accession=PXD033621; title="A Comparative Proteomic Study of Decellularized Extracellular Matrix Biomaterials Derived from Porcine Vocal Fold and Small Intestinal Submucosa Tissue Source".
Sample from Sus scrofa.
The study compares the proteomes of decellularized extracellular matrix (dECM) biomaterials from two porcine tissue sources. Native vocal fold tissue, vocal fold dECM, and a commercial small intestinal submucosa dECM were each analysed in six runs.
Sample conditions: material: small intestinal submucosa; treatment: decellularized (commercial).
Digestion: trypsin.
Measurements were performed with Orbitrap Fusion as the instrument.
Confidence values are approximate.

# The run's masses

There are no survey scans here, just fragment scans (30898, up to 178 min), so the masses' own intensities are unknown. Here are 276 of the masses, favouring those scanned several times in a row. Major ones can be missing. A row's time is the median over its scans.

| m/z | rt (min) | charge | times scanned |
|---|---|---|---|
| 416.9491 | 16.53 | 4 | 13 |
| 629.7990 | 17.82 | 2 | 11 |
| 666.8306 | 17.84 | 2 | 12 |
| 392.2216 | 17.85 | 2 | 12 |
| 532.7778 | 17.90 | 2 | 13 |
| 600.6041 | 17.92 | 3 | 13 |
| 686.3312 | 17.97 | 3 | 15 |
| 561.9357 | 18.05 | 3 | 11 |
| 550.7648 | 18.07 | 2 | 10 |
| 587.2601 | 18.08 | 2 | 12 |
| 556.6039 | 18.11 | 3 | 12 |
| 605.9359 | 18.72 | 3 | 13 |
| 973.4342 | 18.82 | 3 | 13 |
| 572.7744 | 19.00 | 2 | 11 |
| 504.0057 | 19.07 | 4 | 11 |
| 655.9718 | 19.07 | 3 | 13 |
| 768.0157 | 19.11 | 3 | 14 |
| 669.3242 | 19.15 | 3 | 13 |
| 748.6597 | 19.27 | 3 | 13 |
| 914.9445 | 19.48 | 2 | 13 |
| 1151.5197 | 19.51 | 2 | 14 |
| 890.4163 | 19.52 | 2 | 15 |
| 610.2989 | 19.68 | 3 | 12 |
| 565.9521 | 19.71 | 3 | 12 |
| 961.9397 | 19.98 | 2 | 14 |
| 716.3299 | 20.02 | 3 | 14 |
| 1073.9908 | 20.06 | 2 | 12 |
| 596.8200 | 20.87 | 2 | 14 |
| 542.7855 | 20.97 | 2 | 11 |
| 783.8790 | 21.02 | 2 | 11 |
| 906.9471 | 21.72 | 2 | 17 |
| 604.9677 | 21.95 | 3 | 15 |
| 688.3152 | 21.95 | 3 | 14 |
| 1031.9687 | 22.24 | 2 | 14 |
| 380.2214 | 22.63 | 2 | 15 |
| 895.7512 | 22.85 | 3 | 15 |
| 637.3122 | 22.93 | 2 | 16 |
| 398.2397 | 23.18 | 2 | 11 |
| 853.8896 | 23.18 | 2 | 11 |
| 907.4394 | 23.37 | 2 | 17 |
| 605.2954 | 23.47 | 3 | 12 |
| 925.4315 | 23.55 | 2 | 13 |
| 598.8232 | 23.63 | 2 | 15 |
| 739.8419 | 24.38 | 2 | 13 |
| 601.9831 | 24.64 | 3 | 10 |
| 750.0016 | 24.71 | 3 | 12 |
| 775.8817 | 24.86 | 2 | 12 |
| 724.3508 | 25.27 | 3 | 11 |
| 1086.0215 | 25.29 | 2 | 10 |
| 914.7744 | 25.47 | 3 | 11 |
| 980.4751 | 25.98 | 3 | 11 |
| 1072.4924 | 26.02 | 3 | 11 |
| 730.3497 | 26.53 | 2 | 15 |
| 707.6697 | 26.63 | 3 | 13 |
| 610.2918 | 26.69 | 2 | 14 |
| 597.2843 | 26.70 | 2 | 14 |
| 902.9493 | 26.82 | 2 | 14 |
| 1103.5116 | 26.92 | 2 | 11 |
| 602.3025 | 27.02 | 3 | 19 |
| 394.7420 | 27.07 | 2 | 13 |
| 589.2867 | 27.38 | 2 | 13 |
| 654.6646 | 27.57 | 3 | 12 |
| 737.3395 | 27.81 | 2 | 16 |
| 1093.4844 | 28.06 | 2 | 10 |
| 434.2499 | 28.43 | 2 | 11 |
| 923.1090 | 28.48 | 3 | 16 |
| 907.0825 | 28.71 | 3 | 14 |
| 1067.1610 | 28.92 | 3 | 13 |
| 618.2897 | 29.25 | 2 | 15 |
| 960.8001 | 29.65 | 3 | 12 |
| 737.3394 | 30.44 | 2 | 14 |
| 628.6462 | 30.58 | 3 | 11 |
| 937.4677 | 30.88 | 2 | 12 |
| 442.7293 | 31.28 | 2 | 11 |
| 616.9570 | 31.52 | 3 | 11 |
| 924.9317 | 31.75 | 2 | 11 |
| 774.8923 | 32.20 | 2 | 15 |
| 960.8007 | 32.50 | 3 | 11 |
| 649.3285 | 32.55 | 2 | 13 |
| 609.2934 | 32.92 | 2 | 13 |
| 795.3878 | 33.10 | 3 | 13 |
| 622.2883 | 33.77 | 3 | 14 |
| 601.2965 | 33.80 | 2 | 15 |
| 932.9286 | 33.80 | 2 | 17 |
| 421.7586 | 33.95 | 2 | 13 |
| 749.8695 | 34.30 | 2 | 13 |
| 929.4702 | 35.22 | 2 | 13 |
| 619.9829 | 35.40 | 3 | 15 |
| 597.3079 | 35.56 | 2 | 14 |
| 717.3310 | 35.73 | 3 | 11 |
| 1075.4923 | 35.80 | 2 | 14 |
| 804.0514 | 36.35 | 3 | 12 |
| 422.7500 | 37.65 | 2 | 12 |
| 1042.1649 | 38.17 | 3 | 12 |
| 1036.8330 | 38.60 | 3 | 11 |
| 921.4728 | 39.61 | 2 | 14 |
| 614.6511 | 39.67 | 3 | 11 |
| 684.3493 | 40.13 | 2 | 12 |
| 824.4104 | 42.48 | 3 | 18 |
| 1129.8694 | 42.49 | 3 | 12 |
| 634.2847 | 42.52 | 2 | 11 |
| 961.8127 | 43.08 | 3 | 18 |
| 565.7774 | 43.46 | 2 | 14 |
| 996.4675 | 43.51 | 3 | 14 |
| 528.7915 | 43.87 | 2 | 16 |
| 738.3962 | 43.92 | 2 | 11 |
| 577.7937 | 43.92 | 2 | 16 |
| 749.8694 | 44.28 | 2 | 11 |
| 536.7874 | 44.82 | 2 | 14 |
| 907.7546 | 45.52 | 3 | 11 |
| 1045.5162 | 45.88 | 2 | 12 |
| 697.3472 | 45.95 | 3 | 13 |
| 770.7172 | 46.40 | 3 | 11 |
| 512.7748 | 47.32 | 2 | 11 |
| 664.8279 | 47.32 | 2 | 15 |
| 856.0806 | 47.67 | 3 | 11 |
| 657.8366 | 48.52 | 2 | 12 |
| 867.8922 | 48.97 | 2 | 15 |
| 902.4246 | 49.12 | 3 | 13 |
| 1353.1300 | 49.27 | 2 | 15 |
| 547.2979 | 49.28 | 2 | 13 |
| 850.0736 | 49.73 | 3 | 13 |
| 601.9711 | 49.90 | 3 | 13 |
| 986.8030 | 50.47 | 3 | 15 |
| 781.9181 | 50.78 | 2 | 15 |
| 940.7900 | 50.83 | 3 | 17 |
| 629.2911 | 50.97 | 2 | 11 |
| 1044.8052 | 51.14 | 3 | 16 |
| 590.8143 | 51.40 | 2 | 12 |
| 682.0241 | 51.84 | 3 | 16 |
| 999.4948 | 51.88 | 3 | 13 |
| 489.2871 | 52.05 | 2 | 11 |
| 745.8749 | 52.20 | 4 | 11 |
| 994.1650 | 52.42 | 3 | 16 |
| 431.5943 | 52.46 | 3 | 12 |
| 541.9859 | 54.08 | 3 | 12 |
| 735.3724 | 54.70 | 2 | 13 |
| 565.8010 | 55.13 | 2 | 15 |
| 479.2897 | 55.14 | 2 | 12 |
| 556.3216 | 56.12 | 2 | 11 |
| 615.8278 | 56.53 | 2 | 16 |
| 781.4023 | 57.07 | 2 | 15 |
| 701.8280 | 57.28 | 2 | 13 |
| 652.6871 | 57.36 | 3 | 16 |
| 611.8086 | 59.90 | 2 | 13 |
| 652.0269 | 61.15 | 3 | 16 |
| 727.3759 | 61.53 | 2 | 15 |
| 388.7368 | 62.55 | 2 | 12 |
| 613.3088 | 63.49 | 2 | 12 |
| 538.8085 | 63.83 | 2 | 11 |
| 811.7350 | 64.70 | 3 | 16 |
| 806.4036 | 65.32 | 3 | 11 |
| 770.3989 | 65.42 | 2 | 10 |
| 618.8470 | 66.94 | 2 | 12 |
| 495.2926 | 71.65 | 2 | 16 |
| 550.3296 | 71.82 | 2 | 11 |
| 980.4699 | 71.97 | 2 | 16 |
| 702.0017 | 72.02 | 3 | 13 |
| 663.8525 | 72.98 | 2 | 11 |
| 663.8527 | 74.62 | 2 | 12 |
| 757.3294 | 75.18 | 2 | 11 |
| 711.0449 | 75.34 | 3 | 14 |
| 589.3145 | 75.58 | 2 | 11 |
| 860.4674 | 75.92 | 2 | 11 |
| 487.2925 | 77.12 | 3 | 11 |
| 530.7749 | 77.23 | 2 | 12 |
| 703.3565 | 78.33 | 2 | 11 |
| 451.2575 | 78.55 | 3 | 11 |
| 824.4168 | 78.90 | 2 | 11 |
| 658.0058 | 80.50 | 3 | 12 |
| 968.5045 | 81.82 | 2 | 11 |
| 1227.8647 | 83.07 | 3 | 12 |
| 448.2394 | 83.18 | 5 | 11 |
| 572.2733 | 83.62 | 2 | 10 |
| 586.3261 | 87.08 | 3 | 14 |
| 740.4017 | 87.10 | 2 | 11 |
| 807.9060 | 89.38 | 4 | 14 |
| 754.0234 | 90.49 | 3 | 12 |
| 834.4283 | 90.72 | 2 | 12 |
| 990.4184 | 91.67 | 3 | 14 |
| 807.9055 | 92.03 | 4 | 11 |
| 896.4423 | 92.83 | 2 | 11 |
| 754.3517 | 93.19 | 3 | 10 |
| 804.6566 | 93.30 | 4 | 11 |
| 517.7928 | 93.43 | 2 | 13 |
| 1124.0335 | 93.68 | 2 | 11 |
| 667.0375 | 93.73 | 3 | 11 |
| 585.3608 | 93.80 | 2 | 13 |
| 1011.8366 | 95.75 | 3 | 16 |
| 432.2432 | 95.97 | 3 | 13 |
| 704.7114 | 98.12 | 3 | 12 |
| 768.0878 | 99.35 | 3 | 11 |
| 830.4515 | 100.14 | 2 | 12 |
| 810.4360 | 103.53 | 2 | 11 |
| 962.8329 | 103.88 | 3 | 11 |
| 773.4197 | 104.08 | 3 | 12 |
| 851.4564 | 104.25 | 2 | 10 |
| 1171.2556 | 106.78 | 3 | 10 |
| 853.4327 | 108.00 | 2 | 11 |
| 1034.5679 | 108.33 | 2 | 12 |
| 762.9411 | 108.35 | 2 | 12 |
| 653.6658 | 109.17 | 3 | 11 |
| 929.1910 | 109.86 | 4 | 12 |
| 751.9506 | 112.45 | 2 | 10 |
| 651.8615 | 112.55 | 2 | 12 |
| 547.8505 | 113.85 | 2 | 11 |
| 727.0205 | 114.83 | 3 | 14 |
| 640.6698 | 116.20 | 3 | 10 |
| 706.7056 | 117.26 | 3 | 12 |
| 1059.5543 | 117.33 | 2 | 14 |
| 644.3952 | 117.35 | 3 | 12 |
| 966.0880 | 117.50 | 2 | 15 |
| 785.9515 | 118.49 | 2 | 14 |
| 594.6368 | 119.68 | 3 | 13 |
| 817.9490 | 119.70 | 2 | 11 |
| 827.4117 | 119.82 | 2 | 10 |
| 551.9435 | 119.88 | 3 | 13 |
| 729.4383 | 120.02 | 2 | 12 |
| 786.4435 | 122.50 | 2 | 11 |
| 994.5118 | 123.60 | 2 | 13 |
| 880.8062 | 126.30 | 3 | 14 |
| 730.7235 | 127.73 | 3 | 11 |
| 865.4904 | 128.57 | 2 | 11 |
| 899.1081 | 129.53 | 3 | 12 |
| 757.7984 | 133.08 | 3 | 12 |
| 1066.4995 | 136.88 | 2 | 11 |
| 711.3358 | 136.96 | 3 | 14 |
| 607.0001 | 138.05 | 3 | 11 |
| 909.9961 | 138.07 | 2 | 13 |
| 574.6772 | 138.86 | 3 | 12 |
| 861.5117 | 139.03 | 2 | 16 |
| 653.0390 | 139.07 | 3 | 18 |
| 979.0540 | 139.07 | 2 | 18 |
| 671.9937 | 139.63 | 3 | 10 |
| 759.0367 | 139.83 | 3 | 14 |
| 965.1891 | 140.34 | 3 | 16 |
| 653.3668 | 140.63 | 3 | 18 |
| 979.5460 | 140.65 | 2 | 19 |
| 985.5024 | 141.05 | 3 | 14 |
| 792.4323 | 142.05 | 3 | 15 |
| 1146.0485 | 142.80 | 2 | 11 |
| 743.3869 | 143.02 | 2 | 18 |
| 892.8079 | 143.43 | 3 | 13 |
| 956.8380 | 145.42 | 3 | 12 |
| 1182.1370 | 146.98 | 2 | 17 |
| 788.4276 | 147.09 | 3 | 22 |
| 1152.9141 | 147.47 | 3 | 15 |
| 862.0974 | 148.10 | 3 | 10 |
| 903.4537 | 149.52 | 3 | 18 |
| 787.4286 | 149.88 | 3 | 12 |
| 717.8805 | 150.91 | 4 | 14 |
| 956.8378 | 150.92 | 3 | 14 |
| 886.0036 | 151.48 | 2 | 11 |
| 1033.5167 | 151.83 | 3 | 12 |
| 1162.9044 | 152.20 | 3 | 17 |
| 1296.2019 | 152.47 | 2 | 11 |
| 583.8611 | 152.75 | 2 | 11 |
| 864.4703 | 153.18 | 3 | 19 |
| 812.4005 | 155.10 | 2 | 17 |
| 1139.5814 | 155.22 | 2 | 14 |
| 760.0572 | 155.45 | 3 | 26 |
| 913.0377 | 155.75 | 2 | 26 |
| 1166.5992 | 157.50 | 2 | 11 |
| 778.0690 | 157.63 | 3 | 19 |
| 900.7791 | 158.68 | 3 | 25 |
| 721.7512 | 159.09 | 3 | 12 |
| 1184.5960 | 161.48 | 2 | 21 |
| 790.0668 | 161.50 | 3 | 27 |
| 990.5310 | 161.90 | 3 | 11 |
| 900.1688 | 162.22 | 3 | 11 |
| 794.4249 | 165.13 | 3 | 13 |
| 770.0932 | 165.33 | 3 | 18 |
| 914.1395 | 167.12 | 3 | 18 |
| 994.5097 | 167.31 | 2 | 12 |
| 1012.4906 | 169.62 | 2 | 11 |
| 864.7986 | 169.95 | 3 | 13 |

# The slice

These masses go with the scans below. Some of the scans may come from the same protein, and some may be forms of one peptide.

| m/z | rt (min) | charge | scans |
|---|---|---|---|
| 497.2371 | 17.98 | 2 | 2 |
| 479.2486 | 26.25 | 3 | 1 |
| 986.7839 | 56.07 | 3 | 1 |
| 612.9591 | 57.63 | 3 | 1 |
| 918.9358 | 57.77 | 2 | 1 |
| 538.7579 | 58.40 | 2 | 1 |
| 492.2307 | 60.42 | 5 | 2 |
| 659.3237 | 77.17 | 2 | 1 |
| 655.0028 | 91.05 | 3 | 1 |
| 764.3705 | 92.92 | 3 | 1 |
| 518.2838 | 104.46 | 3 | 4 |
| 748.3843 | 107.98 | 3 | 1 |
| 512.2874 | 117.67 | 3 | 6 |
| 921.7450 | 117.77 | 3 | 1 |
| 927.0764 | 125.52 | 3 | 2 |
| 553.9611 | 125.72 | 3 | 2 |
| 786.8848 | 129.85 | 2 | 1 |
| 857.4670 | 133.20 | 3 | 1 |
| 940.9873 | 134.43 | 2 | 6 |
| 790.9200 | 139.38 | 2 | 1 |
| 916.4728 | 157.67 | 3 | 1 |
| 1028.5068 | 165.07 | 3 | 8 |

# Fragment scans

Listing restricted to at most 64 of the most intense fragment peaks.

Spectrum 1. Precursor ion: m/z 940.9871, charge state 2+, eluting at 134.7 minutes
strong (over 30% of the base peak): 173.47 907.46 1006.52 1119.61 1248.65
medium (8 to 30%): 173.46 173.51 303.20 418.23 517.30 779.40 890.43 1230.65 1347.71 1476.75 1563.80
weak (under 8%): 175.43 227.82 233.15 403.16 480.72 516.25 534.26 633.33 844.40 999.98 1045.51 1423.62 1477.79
Interpreted peaks:
y3+ +GVK	303.20
y4+ +D	418.23
y5+ +V	517.30
y7+ +M(diox)V	779.40
y8+ +Q	907.46
y9+ +V	1006.52
y10+ +L	1119.61
y11+ +E	1248.65
y12+ +V	1347.71
y13+ +E	1476.75
y14+ +S	1563.80
b5+	534.26
b6+ +V	633.33
y8-NH3+	890.43
y11-H2O+	1230.65
b5-H2O+	516.25
Peptide: LGFSEVELVQM(diox)VVDGVK, probability 0.85; alternatively something unlisted, probability 0.15
From: Creatine kinase B-type (CKB, Q29594)

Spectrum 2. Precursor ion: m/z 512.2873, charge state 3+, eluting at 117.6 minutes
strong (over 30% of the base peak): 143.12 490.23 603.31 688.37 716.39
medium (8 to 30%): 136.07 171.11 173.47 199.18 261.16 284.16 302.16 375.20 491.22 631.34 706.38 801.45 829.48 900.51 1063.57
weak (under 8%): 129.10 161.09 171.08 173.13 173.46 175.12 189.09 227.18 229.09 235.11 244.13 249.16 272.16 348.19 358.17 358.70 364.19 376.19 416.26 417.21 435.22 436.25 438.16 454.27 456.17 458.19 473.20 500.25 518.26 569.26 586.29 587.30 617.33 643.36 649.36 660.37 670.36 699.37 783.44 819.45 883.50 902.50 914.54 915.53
Interpreted peaks:
y2+ +NK	261.16
y3+ +N	375.20
y4+ +N(deam)	490.23
y5+ +L	603.31
y5++	302.16
y6+ +I	716.39
y6++	358.70
y7+ +L	829.48
y8+ +A	900.51
y9+ +Y	1063.57
b2+ +GL	171.11
b3+ +T	272.16
b7+	706.38
b8+ +L	819.45
y1-H2O+	129.10
y2-NH3+	244.13
y3-NH3+	358.17
y4-NH3+	473.20
y5-NH3+	586.29
y6-NH3+	699.37
y8-NH3+	883.50
b5-H2O+	454.27
b6-H2O+	617.33
b7-H2O+	688.37
b8-H2O+	801.45
b9-H2O+	914.54
a2+	143.12
int(TS-CO)	161.09
int(TS-H2O)	171.08
int(TS)	189.09
int(LI-CO)	199.18
int(LI)	227.18
int(NN)	229.09
int(YA)	235.11
int(LYA)	348.19
int(SLY)	364.19
int(SLYA)	435.22
imm(Y)	136.07
Peptide: GLTSLYALILN(deam)NNK, probability 0.75; alternatively GLTSLYALILNN(deam)NK, probability 0.25
From: Asporin (ASPN, A0A8D1VZA0)

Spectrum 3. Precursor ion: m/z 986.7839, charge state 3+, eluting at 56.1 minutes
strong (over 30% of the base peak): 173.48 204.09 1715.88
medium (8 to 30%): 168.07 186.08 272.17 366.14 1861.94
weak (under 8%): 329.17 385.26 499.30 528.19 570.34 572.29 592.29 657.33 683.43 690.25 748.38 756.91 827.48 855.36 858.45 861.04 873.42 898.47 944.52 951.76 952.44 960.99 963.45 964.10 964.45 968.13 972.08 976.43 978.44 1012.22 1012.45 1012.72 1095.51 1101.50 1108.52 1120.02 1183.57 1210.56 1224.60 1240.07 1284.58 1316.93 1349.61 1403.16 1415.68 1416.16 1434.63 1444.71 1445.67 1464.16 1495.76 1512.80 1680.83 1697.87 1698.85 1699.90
Interpreted peaks:
y2+ +PR	272.17
y3+ +I	385.26
y4+ +N	499.30
y5+ +A	570.34
y6+ +L	683.43
y8+ +GS	827.48
b5+	572.29
b12-NH3+	1224.60
HexNAc-2H2O	168.07
HexNAc-H2O	186.08
HexNAc	204.09
HexHexNAc	366.14
Hex2HexNAc	528.19
Y0++	756.91
Y1++	858.45
Y0+	1512.80
Y1+	1715.88
Y1+Fuc+	1861.94
Peptide: ITDIEN(HexNAc4Hex3Fuc1)GSLANIPR with an M+1 precursor, probability 0.90
From: Asporin (ASPN, A0A8D1VZA0)

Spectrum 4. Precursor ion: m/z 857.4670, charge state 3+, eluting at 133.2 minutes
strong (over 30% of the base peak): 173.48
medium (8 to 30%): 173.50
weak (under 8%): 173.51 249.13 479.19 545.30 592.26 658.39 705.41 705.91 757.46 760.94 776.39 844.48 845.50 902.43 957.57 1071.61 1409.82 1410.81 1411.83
Interpreted peaks:
y5+	545.30
y6+ +L	658.39
y7+ +V	757.46
y8+ +S	844.48
y9+ +L	957.57
y10+ +N	1071.61
y13+ +PLQ	1409.82
y13++	705.41
b4+	479.19
b5+ +L	592.26
b7+ +LA	776.39
y16-H2O++	845.50
b9-H2O+	902.43
a2+	249.13
y13++ 13C	705.91
Peptide: M(diox)ISDLLASGIQPLQNLSVLNQVGK, probability 0.40; alternatively something unlisted, probability 0.60
From: maleylacetoacetate isomerase (GSTZ1, A0A8D1MYG3), if the peptide is right

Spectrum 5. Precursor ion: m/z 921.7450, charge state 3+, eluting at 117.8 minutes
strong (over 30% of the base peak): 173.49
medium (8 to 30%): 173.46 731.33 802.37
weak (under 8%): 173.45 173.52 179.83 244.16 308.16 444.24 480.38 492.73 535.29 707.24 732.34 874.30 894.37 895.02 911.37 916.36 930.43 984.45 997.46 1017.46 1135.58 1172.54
Interpreted peaks:
y6+	731.33
y7+ +A	802.37
y8+ +Q	930.43
y9+ +S	1017.46
b10+	1172.54
Peptide: FGQDFSTFLEAGVEM(ox)ASQAPSQEDR, probability 0.60; alternatively something unlisted, probability 0.40
From: Talin 1 (TLN1, A0A8D0MJU2), if the peptide is right

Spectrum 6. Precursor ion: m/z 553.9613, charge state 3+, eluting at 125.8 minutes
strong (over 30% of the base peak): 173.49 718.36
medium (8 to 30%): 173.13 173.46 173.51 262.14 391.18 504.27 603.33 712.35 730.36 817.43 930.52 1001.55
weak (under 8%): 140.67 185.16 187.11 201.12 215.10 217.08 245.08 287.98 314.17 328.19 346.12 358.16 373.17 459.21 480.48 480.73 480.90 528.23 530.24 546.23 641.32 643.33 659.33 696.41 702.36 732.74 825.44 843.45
Interpreted peaks:
y2+ +DK	262.14
y3+ +E	391.18
y4+ +L	504.27
y5+ +V	603.33
y6+ +D	718.36
y7+ +V	817.43
y8+ +L	930.52
y9+ +A	1001.55
b2+ +SL	201.12
b6+	659.33
b7+ +A	730.36
b8+ +L	843.45
y3-H2O+	373.17
b5-H2O+	528.23
b6-H2O+	641.32
b7-H2O+	712.35
b8-H2O+	825.44
a2+	173.13
int(VD-CO)	187.11
int(VD)	215.10
int(TD)	217.08
int(DE)	245.08
int(ELA)	314.17
int(LVD)	328.19
int(TDE)	346.12
int(DEL)	358.16
int(LTDE)	459.21
Peptide: SLTDELALVDVLEDK, probability 0.99
From: L-lactate dehydrogenase B chain (LDHB, P00336)

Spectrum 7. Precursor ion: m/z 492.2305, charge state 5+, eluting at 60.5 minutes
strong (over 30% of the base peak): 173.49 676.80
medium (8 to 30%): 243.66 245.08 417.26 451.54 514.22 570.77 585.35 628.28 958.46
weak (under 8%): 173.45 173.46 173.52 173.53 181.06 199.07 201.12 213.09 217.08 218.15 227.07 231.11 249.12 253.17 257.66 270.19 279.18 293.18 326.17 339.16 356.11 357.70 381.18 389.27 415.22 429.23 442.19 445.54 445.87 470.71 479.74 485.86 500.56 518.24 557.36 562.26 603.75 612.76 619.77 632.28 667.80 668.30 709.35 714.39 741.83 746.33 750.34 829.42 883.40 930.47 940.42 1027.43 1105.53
Interpreted peaks:
y2+ +AK	218.15
y3+ +M(diox)	381.18
y4+ +H	518.24
y5+ +N	632.28
y6+ +N	746.33
y7++ +H	442.19
y8++ +G	470.71
y9+ +S	1027.43
y9++	514.22
y10++ +L	570.77
y11++ +D	628.28
y12++ +P	676.80
y12+++	451.54
y13++ +F	750.34
y13+++	500.56
b2+ +LR	270.19
b3+ +F	417.26
b4++ +P	257.66
b5+ +A	585.35
b5++	293.18
b6+ +E	714.39
b6++	357.70
b7+ +D	829.42
b7++	415.22
b8+ +E	958.46
b8++	479.74
b9+ +F	1105.53
y2-NH3+	201.12
y10-NH3++	562.26
y11-NH3++	619.77
y12-H2O++	667.80
y12-NH3++	668.30
y13-NH3++	741.83
b2-NH3+	253.17
a3+	389.27
a5+	557.36
a8+	930.47
int(PD)	213.09
int(ED-CO)	217.08
int(ED-H2O)	227.07
int(ED)	245.08
int(PDL)	326.17
Peptide: LRFPAEDEFPDLSGHNNHM(diox)AK, probability 0.90
From: Creatine kinase B-type (CKB, Q29594)

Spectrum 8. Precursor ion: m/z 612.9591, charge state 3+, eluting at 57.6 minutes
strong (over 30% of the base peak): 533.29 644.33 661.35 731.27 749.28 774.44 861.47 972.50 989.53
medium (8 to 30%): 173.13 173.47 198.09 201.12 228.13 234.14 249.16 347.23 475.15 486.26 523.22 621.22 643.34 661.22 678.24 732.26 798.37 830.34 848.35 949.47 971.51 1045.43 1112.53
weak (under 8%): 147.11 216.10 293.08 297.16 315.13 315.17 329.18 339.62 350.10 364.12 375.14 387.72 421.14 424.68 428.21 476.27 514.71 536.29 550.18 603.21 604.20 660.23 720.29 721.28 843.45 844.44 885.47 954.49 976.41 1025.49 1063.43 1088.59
Interpreted peaks:
y1+ +K	147.11
y2+ +S	234.14
y3+ +L	347.23
y4+ +E	476.27
y5+ +G	533.29
y6+ +Q	661.35
y7+ +I	774.44
y7++	387.72
y8+ +S	861.47
y9+ +Q	989.53
y10+ +V	1088.59
b5+	621.22
b6+ +G	678.24
b7+ +A	749.28
b8+ +V	848.35
b9+ +Q	976.41
b10+ +S	1063.43
y6-H2O+	643.34
y6-NH3+	644.33
y8-H2O+	843.45
y8-NH3+	844.44
y9-H2O+	971.51
y9-NH3+	972.50
y9-H2O++	486.26
b4-NH3+	475.15
b5-H2O+	603.21
b6-H2O+	660.23
b6-NH3+	661.22
b7-H2O+	731.27
b8-H2O+	830.34
b10-H2O+	1045.43
a7+	721.28
int(SI-CO)	173.13
int(QS-H2O)	198.09
int(SI)	201.12
int(QS)	216.10
int(VQ)	228.13
int(EM(diox))	293.08
int(VQS-H2O)	297.16
int(QGE)	315.13
int(VQS)	315.17
int(QSI)	329.18
int(M(diox)EG)	350.10
int(AEM(diox))	364.12
int(M(diox)EGA)	421.14
int(IQGE)	428.21
Peptide: QAEM(diox)EGAVQSIQGELSK, probability 0.85; alternatively something unlisted, probability 0.15
From: Caveolae associated protein 1 (A0A8D1CV09)

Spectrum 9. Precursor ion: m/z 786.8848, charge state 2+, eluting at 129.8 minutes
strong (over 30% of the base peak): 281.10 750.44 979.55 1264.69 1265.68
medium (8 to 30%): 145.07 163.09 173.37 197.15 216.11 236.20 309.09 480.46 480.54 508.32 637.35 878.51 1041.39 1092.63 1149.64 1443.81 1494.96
Interpreted peaks:
y4+	508.32
y5+ +E	637.35
y6+ +I	750.44
y7+ +Q	878.51
y8+ +T	979.55
y9+ +L	1092.63
y10+ +G	1149.64
y11+ +N(deam)	1264.69
b2+ +FC(cm)	309.09
a2+	281.10
y11+ 13C	1265.68
Peptide: FC(cm)N(deam)GLTQIETLFK, probability 0.90
From: Creatine kinase B-type (CKB, Q29594)

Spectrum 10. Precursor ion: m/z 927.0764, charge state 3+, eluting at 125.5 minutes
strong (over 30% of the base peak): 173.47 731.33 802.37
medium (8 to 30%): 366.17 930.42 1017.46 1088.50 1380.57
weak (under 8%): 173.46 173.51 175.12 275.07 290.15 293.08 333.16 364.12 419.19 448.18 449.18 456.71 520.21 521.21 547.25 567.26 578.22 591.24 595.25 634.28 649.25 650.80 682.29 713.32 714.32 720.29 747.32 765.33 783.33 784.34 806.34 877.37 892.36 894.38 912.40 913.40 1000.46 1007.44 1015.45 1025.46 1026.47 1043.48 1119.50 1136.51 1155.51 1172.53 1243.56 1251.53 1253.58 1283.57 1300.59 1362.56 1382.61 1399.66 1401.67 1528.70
Interpreted peaks: -
Peptide: no reliable match

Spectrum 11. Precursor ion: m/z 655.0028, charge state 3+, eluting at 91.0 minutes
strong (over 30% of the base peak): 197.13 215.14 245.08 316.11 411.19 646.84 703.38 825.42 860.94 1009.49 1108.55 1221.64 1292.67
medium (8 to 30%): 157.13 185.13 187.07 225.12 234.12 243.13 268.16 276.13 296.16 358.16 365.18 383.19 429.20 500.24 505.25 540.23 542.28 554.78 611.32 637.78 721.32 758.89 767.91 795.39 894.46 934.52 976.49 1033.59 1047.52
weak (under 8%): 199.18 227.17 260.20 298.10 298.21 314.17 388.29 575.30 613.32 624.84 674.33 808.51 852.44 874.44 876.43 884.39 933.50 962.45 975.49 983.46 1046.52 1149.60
Interpreted peaks:
y2+ +LK	260.20
y3+ +K	388.29
y6+ +M(diox)ED	795.39
y7+ +V	894.46
y8+ +D	1009.49
y8++	505.25
y9+ +V	1108.55
y9++	554.78
y10+ +L	1221.64
y10++	611.32
y11+ +A	1292.67
y11++	646.84
y12++ +I	703.38
y13++ +E	767.91
y14++ +D	825.42
y15++ +A	860.94
b2+ +EL	243.13
b3+ +A	314.17
b4+ +D	429.20
y13-H2O++	758.89
b2-H2O+	225.12
b3-H2O+	296.16
b4-H2O+	411.19
b5-H2O+	540.23
a2+	215.14
int(LA-CO)	157.13
int(LA)	185.13
int(AD)	187.07
int(DE)	245.08
int(ADE-H2O)	298.10
int(IAL)	298.21
int(ADE)	316.11
int(DEI)	358.16
Peptide: ELADEIALVDVM(diox)EDKLK, probability 0.90
From: L-lactate dehydrogenase A chain (LDHA, P00339)

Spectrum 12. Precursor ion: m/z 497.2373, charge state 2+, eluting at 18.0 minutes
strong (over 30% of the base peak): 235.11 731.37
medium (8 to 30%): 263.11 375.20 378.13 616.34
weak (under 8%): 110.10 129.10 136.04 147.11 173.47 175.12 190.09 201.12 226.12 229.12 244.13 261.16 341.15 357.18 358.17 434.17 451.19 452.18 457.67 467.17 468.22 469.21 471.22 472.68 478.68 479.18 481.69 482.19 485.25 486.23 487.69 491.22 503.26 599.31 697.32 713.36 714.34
Interpreted peaks:
y1+ +K	147.11
y2+ +N	261.16
y3+ +N	375.20
y4+ +Q	503.26
y5+ +L	616.34
y6+ +D	731.37
b2+ +M(diox)V	263.11
b3+ +D	378.13
b4+ +L	491.22
y1-H2O+	129.10
y2-NH3+	244.13
y3-NH3+	358.17
y4-H2O+	485.25
y4-NH3+	486.23
y5-NH3+	599.31
y6-H2O+	713.36
y6-NH3+	714.34
y6-H2O++	357.18
a1+	136.04
a2+	235.11
int(DL-CO)	201.12
int(DL)	229.12
int(DLQN)	471.22
Peptide: M(diox)VDLQNNK, probability 0.85; alternatively something unlisted, probability 0.15
From: Asporin (ASPN, A0A8D1VZA0)

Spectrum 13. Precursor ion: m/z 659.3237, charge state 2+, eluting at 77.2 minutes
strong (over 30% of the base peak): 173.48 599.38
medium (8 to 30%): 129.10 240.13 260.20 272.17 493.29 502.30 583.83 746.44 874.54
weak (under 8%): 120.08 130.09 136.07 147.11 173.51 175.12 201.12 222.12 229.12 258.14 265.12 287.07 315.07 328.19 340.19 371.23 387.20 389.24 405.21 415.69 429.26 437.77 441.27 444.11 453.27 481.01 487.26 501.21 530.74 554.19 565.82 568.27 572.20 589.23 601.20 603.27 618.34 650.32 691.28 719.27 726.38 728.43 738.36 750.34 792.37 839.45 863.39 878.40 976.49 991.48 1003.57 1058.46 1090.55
Interpreted peaks:
y1+ +K	147.11
y2+ +L	260.20
y3+ +E	389.24
y5+ +PL	599.38
y6+ +F	746.44
y7+ +K	874.54
y7++	437.77
y8++ +E	502.30
y9++ +Y	583.83
b2+ +C(triox)Y	315.07
b3+ +E	444.11
b4+ +K	572.20
b5+ +F	719.27
b8+ +PLE	1058.46
y1-H2O+	129.10
y1-NH3+	130.09
y3-H2O+	371.23
y6-H2O+	728.43
y7-NH3++	429.26
y8-H2O++	493.29
b4-H2O+	554.19
a2+	287.07
a5+	691.28
precursor-H2O++	650.32
int(EK-H2O)	240.13
int(EK)	258.14
int(PLE)	340.19
int(EKF-H2O)	387.20
int(EKF)	405.21
int(PLEL)	453.27
int(FPLE)	487.26
int(YEKF)	568.27
imm(F)	120.08
imm(Y)	136.07
Peptide: C(triox)YEKFPLELK, probability 0.90
From: LIM and senescent cell antigen-like-containing domain protein 2 (A0A481BEJ4)

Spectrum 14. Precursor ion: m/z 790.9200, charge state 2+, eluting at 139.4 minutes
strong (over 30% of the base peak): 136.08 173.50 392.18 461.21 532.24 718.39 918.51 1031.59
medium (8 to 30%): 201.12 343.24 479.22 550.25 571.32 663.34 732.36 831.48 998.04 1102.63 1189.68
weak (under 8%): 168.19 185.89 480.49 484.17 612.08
Interpreted peaks:
y3+ +PVK	343.24
y5+ +NN	571.32
y6+ +F	718.39
y7+ +L	831.48
y8+ +S	918.51
y9+ +I	1031.59
y10+ +A	1102.63
y11+ +S	1189.68
b3+ +(fo)-SLY	392.18
b4+ +S	479.22
b5+ +A	550.25
b6+ +I	663.34
b4-H2O+	461.21
b5-H2O+	532.24
b7-H2O+	732.36
a2+	201.12
imm(Y)	136.08
Peptide: (fo)-SLYSAISLFNNPVK, probability 0.85; alternatively something unlisted, probability 0.15
From: Asporin (ASPN, A0A8D1VZA0)

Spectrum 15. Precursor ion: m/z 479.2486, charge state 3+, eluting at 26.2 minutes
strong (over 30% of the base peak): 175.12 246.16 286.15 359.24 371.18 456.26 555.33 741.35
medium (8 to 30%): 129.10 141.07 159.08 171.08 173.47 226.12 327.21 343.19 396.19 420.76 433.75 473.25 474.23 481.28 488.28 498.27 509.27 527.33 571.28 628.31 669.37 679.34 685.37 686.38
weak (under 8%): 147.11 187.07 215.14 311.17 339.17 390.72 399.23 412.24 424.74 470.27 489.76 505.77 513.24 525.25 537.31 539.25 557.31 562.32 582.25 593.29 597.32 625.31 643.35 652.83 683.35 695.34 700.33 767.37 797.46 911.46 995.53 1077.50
Interpreted peaks:
y1+ +R	175.12
y2+ +A	246.16
y3+ +I	359.24
y4+ +E	488.28
y6+ +KC(triox)	767.37
b3+ +RGL	327.21
b4+ +E	456.26
b5+ +V	555.33
b6+ +N	669.37
b7+ +K	797.46
b7++	399.23
b9+ +C(triox)E	1077.50
b9++	539.25
b5-H2O+	537.31
b7-NH3++	390.72
a5+	527.33
precursor-H2O+++	473.25
Peptide: RGLEVNKC(triox)EIAR, probability 0.90
From: Coronin (A0A8D1TNK4)

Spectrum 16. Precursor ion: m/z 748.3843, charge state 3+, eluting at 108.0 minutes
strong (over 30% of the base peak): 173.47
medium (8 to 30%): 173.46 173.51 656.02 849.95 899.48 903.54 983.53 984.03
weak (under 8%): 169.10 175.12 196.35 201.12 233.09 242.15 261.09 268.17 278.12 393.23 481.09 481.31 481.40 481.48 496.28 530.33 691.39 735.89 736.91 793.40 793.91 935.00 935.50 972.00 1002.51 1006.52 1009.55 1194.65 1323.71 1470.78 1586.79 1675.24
Interpreted peaks:
y1+ +R	175.12
y4+ +EIL	530.33
y7+ +PIY	903.54
y10+ +EM(diox)K	1323.71
y11+ +F	1470.78
y11++	735.89
y12++ +D	793.40
y13++ +I	849.95
y14++ +V	899.48
y15++ +A	935.00
y16++ +P	983.53
y16+++	656.02
b2+ +YN	278.12
b2-NH3+	261.09
int(PAV)	268.17
int(PAVID)	496.28
y12++ 13C	793.91
y15++ 13C	935.50
y16++ 13C	984.03
Peptide: YNPAVIDFEM(diox)KPIYEILR, probability 0.90
From: Complement C8 alpha chain (C8A, A0A8D1NI53)

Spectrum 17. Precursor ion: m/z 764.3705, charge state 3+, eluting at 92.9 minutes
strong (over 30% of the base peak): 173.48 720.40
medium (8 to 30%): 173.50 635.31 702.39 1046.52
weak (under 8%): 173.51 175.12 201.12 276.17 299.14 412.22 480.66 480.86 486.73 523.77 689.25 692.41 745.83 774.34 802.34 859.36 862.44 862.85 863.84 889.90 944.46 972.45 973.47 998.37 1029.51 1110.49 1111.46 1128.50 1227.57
Interpreted peaks:
y1+ +R	175.12
y2+ +T	276.17
y5+ +PFD	635.31
y7+ +NI	862.44
y9+ +PS	1046.52
y9++	523.77
b6+	689.25
b7+ +L	802.34
b8+ +G	859.36
b9+ +L	972.45
b9++	486.73
y9-NH3+	1029.51
b11-H2O+	1128.50
b12-H2O+	1227.57
int(PSN)	299.14
int(PSNI)	412.22
Peptide: VVHC(triox)SDLGLSSVPSNIPFDTR, probability 0.35; alternatively something unlisted, probability 0.65
From: Asporin (ASPN, A0A8D1VZA0), if the peptide is right

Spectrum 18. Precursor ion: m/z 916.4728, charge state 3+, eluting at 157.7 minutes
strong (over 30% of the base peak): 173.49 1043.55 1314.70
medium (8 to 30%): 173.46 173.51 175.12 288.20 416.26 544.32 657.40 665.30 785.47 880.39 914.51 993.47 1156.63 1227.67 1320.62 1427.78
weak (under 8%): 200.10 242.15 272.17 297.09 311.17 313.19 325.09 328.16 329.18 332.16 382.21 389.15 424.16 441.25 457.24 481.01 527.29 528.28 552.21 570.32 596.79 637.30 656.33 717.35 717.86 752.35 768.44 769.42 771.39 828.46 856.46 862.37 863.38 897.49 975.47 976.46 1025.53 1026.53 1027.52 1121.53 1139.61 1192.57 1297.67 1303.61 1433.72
Interpreted peaks:
y1+ +R	175.12
y2+ +I	288.20
y3+ +Q	416.26
y4+ +Q	544.32
y5+ +L	657.40
y6+ +Q	785.47
y7+ +E	914.51
y8+ +E	1043.55
y9+ +L	1156.63
y10+ +A	1227.67
y11+ +S	1314.70
y12+ +I	1427.78
b2+ +YC(cm)	325.09
b3+ +V	424.16
b4+ +Q	552.21
b5+ +L	665.30
b7+ +SQ	880.39
b8+ +I	993.47
b9+ +Q	1121.53
b10+ +A	1192.57
b11+ +Q	1320.62
b12+ +I	1433.72
y4-NH3+	527.29
y6-NH3+	768.44
y7-NH3+	897.49
y8-H2O+	1025.53
y8-NH3+	1026.53
y9-NH3+	1139.61
y11-NH3+	1297.67
y13-H2O++	769.42
b7-H2O+	862.37
b8-H2O+	975.47
b11-NH3+	1303.61
a2+	297.09
a5+	637.30
int(QA)	200.10
int(QL)	242.15
int(QLS-H2O)	311.17
int(IQA)	313.19
int(QAQ)	328.16
int(QLS)	329.18
int(C(cm)VQ)	389.15
int(QIQA)	441.25
int(QLSQ)	457.24
Peptide: YC(cm)VQLSQIQAQISALEEQLQQIR, probability 0.99
From: Keratin, type I cytoskeletal 10 (KRT10, P13645, Homo sapiens) (or a close relative), a common contaminant

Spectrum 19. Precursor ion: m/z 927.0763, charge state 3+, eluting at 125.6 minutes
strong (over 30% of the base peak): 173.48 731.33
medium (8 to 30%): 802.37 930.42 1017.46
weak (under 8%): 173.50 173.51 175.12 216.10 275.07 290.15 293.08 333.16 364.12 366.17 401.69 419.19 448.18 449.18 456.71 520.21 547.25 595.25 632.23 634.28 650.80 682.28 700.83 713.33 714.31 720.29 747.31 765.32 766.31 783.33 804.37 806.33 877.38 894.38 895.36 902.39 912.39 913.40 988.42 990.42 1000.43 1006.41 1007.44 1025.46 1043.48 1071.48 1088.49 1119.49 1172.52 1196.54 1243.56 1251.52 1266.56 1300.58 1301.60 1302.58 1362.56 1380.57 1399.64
Interpreted peaks:
y1+ +R	175.12
y2+ +D	290.15
y3+ +E	419.19
y4+ +Q	547.25
y5+ +S	634.28
y6+ +P	731.33
y6++	366.17
y7+ +A	802.37
y7++	401.69
y9+ +SQ	1017.46
y10+ +A	1088.49
y11+ +M(diox)	1251.52
y12+ +E	1380.57
y15++ +AGV	804.37
b3+ +FGQ	333.16
b4+ +D	448.18
b5+ +F	595.25
b6+ +S	682.28
b7+ +T	783.33
b8+ +F	930.42
b9+ +L	1043.48
b10+ +E	1172.52
b11+ +A	1243.56
b12+ +G	1300.58
b13+ +V	1399.64
y6-H2O+	713.33
y6-NH3+	714.31
y8-NH3+	913.40
y8-H2O++	456.71
y9-NH3+	1000.43
y10-NH3+	1071.48
y12-H2O+	1362.56
y18-NH3++	990.42
b7-H2O+	765.32
b7-NH3+	766.31
b8-H2O+	912.39
b9-H2O+	1025.46
int(SQ)	216.10
int(EM(diox)-H2O)	275.07
int(EM(diox))	293.08
int(EM(diox)A)	364.12
Peptide: FGQDFSTFLEAGVEM(diox)ASQAPSQEDR, probability 0.90
From: Talin 1 (TLN1, A0A8D0MJU2)

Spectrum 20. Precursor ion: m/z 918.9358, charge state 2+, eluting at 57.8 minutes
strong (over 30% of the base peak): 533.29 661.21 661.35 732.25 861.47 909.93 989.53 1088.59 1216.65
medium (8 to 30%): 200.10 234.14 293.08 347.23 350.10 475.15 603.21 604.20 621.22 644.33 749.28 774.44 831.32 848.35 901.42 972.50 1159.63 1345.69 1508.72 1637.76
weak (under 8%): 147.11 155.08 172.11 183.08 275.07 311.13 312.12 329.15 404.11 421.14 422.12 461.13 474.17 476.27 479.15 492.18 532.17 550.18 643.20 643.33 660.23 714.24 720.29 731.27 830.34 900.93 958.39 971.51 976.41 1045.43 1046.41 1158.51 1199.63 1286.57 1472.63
The same neutral mass as scan 8, at another charge and at about the same time. Shared peaks include that scan's y3+, y4+, y5+, y6+, y7+, y8+, y9+ and y10+.
Interpreted peaks:
y1+ +K	147.11
y2+ +S	234.14
y3+ +L	347.23
y4+ +E	476.27
y5+ +G	533.29
y6+ +Q	661.35
y7+ +I	774.44
y8+ +S	861.47
y9+ +Q	989.53
y10+ +V	1088.59
y11+ +A	1159.63
y12+ +G	1216.65
y13+ +E	1345.69
y14+ +M(diox)	1508.72
y15+ +E	1637.76
b2+ +QA	200.10
b3+ +E	329.15
b4+ +M(diox)	492.18
b5+ +E	621.22
b7+ +GA	749.28
b8+ +V	848.35
b9+ +Q	976.41
y6-NH3+	644.33
y9-H2O+	971.51
y9-NH3+	972.50
y12-NH3+	1199.63
b2-NH3+	183.08
b3-H2O+	311.13
b3-NH3+	312.12
b4-H2O+	474.17
b4-NH3+	475.15
b5-H2O+	603.21
b5-NH3+	604.20
b6-H2O+	660.23
b6-NH3+	661.21
b7-H2O+	731.27
b7-NH3+	732.25
b8-H2O+	830.34
b8-NH3+	831.32
b9-H2O+	958.39
b10-H2O+	1045.43
b10-NH3+	1046.41
b11-H2O+	1158.51
b12-H2O+	1286.57
b14-H2O+	1472.63
a2+	172.11
precursor-H2O++	909.93
int(EM(diox)-H2O)	275.07
int(EM(diox))	293.08
int(M(diox)EG)	350.10
int(EM(diox)E-H2O)	404.11
int(M(diox)EGA)	421.14
int(EM(diox)E)	422.12
int(EM(diox)EG)	479.15
Peptide: QAEM(diox)EGAVQSIQGELSK, probability 0.90
From: Caveolae associated protein 1 (A0A8D1CV09)

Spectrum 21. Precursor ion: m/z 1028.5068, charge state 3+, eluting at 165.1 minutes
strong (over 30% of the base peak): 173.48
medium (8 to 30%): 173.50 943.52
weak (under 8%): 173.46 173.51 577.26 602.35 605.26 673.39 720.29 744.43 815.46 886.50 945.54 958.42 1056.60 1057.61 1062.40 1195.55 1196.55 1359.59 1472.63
Interpreted peaks:
y6+	602.35
y7+ +A	673.39
y8+ +A	744.43
y9+ +A	815.46
y10+ +A	886.50
y11+ +G	943.52
y12+ +L	1056.60
b5+	605.26
b6+ +D	720.29
a5+	577.26
y12+ 13C	1057.61
Peptide: GTEW(diox)VDPEDPTVIAENELLGAAAAIEAAAK, probability 0.35; alternatively something unlisted, probability 0.65
From: Talin 1 (TLN1, A0A8D0MJU2), if the peptide is right

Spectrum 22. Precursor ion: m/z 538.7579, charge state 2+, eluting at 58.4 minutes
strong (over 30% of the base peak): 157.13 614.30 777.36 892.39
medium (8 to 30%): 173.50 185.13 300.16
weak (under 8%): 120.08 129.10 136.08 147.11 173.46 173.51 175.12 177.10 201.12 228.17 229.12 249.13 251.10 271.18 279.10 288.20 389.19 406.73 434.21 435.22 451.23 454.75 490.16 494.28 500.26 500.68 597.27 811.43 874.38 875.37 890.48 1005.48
Interpreted peaks:
y1+ +R	175.12
y2+ +L	288.20
y3+ +M(diox)	451.23
y4+ +Y	614.30
y5+ +Y	777.36
y5++	389.19
y6+ +D	892.39
y7+ +L	1005.48
b2+ +AL	185.13
b3+ +D	300.16
y2-NH3+	271.18
y3-NH3+	434.21
y4-NH3+	597.27
y6-H2O+	874.38
y6-NH3+	875.37
a2+	157.13
int(LD-CO)	201.12
int(LD)	229.12
int(DY-CO)	251.10
int(DY)	279.10
int(YYM(diox))	490.16
imm(Y)	136.08
Peptide: ALDYYM(diox)LR, probability 0.90
From: Talin 1 (TLN1, A0A8D0MJU2)

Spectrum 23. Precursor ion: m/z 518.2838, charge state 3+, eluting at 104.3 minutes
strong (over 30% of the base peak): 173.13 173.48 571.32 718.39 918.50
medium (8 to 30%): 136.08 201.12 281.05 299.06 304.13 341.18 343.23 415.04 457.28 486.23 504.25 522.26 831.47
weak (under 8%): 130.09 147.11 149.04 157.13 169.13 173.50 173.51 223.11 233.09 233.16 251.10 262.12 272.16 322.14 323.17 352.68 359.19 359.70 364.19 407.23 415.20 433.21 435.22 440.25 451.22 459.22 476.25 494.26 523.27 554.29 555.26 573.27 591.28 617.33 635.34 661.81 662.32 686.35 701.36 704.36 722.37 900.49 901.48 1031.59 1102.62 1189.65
Against scan 14, this peptide measures about 28.00 Da lighter. Shared peaks include scan 14's y3+, y5+, y6+, y7+, y8+, y9+, y10+ and y11+. Shifted by that mass: that scan's b3+ to 364.19, b4+ to 451.22, b5+ to 522.26, b6+ to 635.34.
Interpreted peaks:
y1+ +K	147.11
y3+ +PV	343.23
y4+ +N	457.28
y5+ +N	571.32
y6+ +F	718.39
y6++	359.70
y7+ +L	831.47
y8+ +S	918.50
y9+ +I	1031.59
y10+ +A	1102.62
y11+ +S	1189.65
b2+ +SL	201.12
b3+ +Y	364.19
b4+ +S	451.22
b5+ +A	522.26
b6+ +I	635.34
b7+ +S	722.37
y1-NH3+	130.09
y4-NH3+	440.25
y5-NH3+	554.29
y6-NH3+	701.36
y8-H2O+	900.49
y8-NH3+	901.48
b4-H2O+	433.21
b5-H2O+	504.25
b6-H2O+	617.33
b7-H2O+	704.36
a2+	173.13
a5+	494.26
int(YS-CO)	223.11
int(YS-H2O)	233.09
int(YS)	251.10
int(FN)	262.12
int(SAI)	272.16
int(YSA-H2O)	304.13
int(YSA)	322.14
int(SAIS)	359.19
int(LYSA)	435.22
imm(Y)	136.08
Peptide: SLYSAISLFNNPVK, probability 0.99
From: Asporin (ASPN, A0A8D1VZA0)

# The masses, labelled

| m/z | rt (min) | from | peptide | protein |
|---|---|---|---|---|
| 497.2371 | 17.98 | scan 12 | M(diox)VDLQNNK | ASPN |
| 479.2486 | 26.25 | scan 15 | RGLEVNKC(triox)EIAR | Coronin (A0A8D1TNK4) |
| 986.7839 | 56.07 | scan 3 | ITDIEN(HexNAc4Hex3Fuc1)GSLANIPR with an M+1 precursor | ASPN |
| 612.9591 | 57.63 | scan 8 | QAEM(diox)EGAVQSIQGELSK | Caveolae associated protein 1 (A0A8D1CV09) |
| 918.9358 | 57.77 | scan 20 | QAEM(diox)EGAVQSIQGELSK | Caveolae associated protein 1 (A0A8D1CV09) |
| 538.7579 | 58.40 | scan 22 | ALDYYM(diox)LR | TLN1 |
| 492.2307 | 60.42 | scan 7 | LRFPAEDEFPDLSGHNNHM(diox)AK | CKB |
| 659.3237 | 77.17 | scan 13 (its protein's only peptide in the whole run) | C(triox)YEKFPLELK | LIM and senescent cell antigen-like-containing domain protein 2 (A0A481BEJ4) (rests on one peptide) |
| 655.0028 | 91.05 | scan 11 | ELADEIALVDVM(diox)EDKLK | LDHA |
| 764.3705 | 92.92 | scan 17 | VVHC(triox)SDLGLSSVPSNIPFDTR (only a guess) | ASPN, if the peptide is right |
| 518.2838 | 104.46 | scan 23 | SLYSAISLFNNPVK | ASPN |
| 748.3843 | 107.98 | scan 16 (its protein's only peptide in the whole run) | YNPAVIDFEM(diox)KPIYEILR | C8A (rests on one peptide) |
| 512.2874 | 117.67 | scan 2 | GLTSLYALILN(deam)NNK (site uncertain) | ASPN |
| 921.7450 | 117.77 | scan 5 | FGQDFSTFLEAGVEM(ox)ASQAPSQEDR (uncertain) | TLN1, if the peptide is right |
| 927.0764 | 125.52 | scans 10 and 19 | FGQDFSTFLEAGVEM(diox)ASQAPSQEDR | TLN1 |
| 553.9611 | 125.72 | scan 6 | SLTDELALVDVLEDK | LDHB |
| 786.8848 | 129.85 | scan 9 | FC(cm)N(deam)GLTQIETLFK | CKB |
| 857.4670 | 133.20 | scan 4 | M(diox)ISDLLASGIQPLQNLSVLNQVGK (only a guess) | GSTZ1, if the peptide is right |
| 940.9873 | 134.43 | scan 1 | LGFSEVELVQM(diox)VVDGVK | CKB |
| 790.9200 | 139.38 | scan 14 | (fo)-SLYSAISLFNNPVK | ASPN |
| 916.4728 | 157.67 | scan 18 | YC(cm)VQLSQIQAQISALEEQLQQIR | KRT10 of Homo sapiens (or a close relative), a contaminant |
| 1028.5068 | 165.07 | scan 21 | GTEW(diox)VDPEDPTVIAENELLGAAAAIEAAAK (only a guess) | TLN1, if the peptide is right |

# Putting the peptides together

- Scans 1, 7 and 9: 3 peptides of Creatine kinase B-type (CKB, Q29594). These scans cover residues 12-32, 253-265 and 342-358 of its 381 residues.
- Scans 2, 3, 12, 14 and 23: 4 peptides of Asporin (ASPN, A0A8D1VZA0). These scans cover residues 96-103, 114-127, 267-280 and 332-345 of its 370 residues. Scan 17 may belong here too.
- Scans 19 and 22: 2 peptides of Talin 1 (TLN1, A0A8D0MJU2). These scans cover residues 67-74 and 1341-1365 of its 2608 residues. Scans 5 and 21 may belong here too.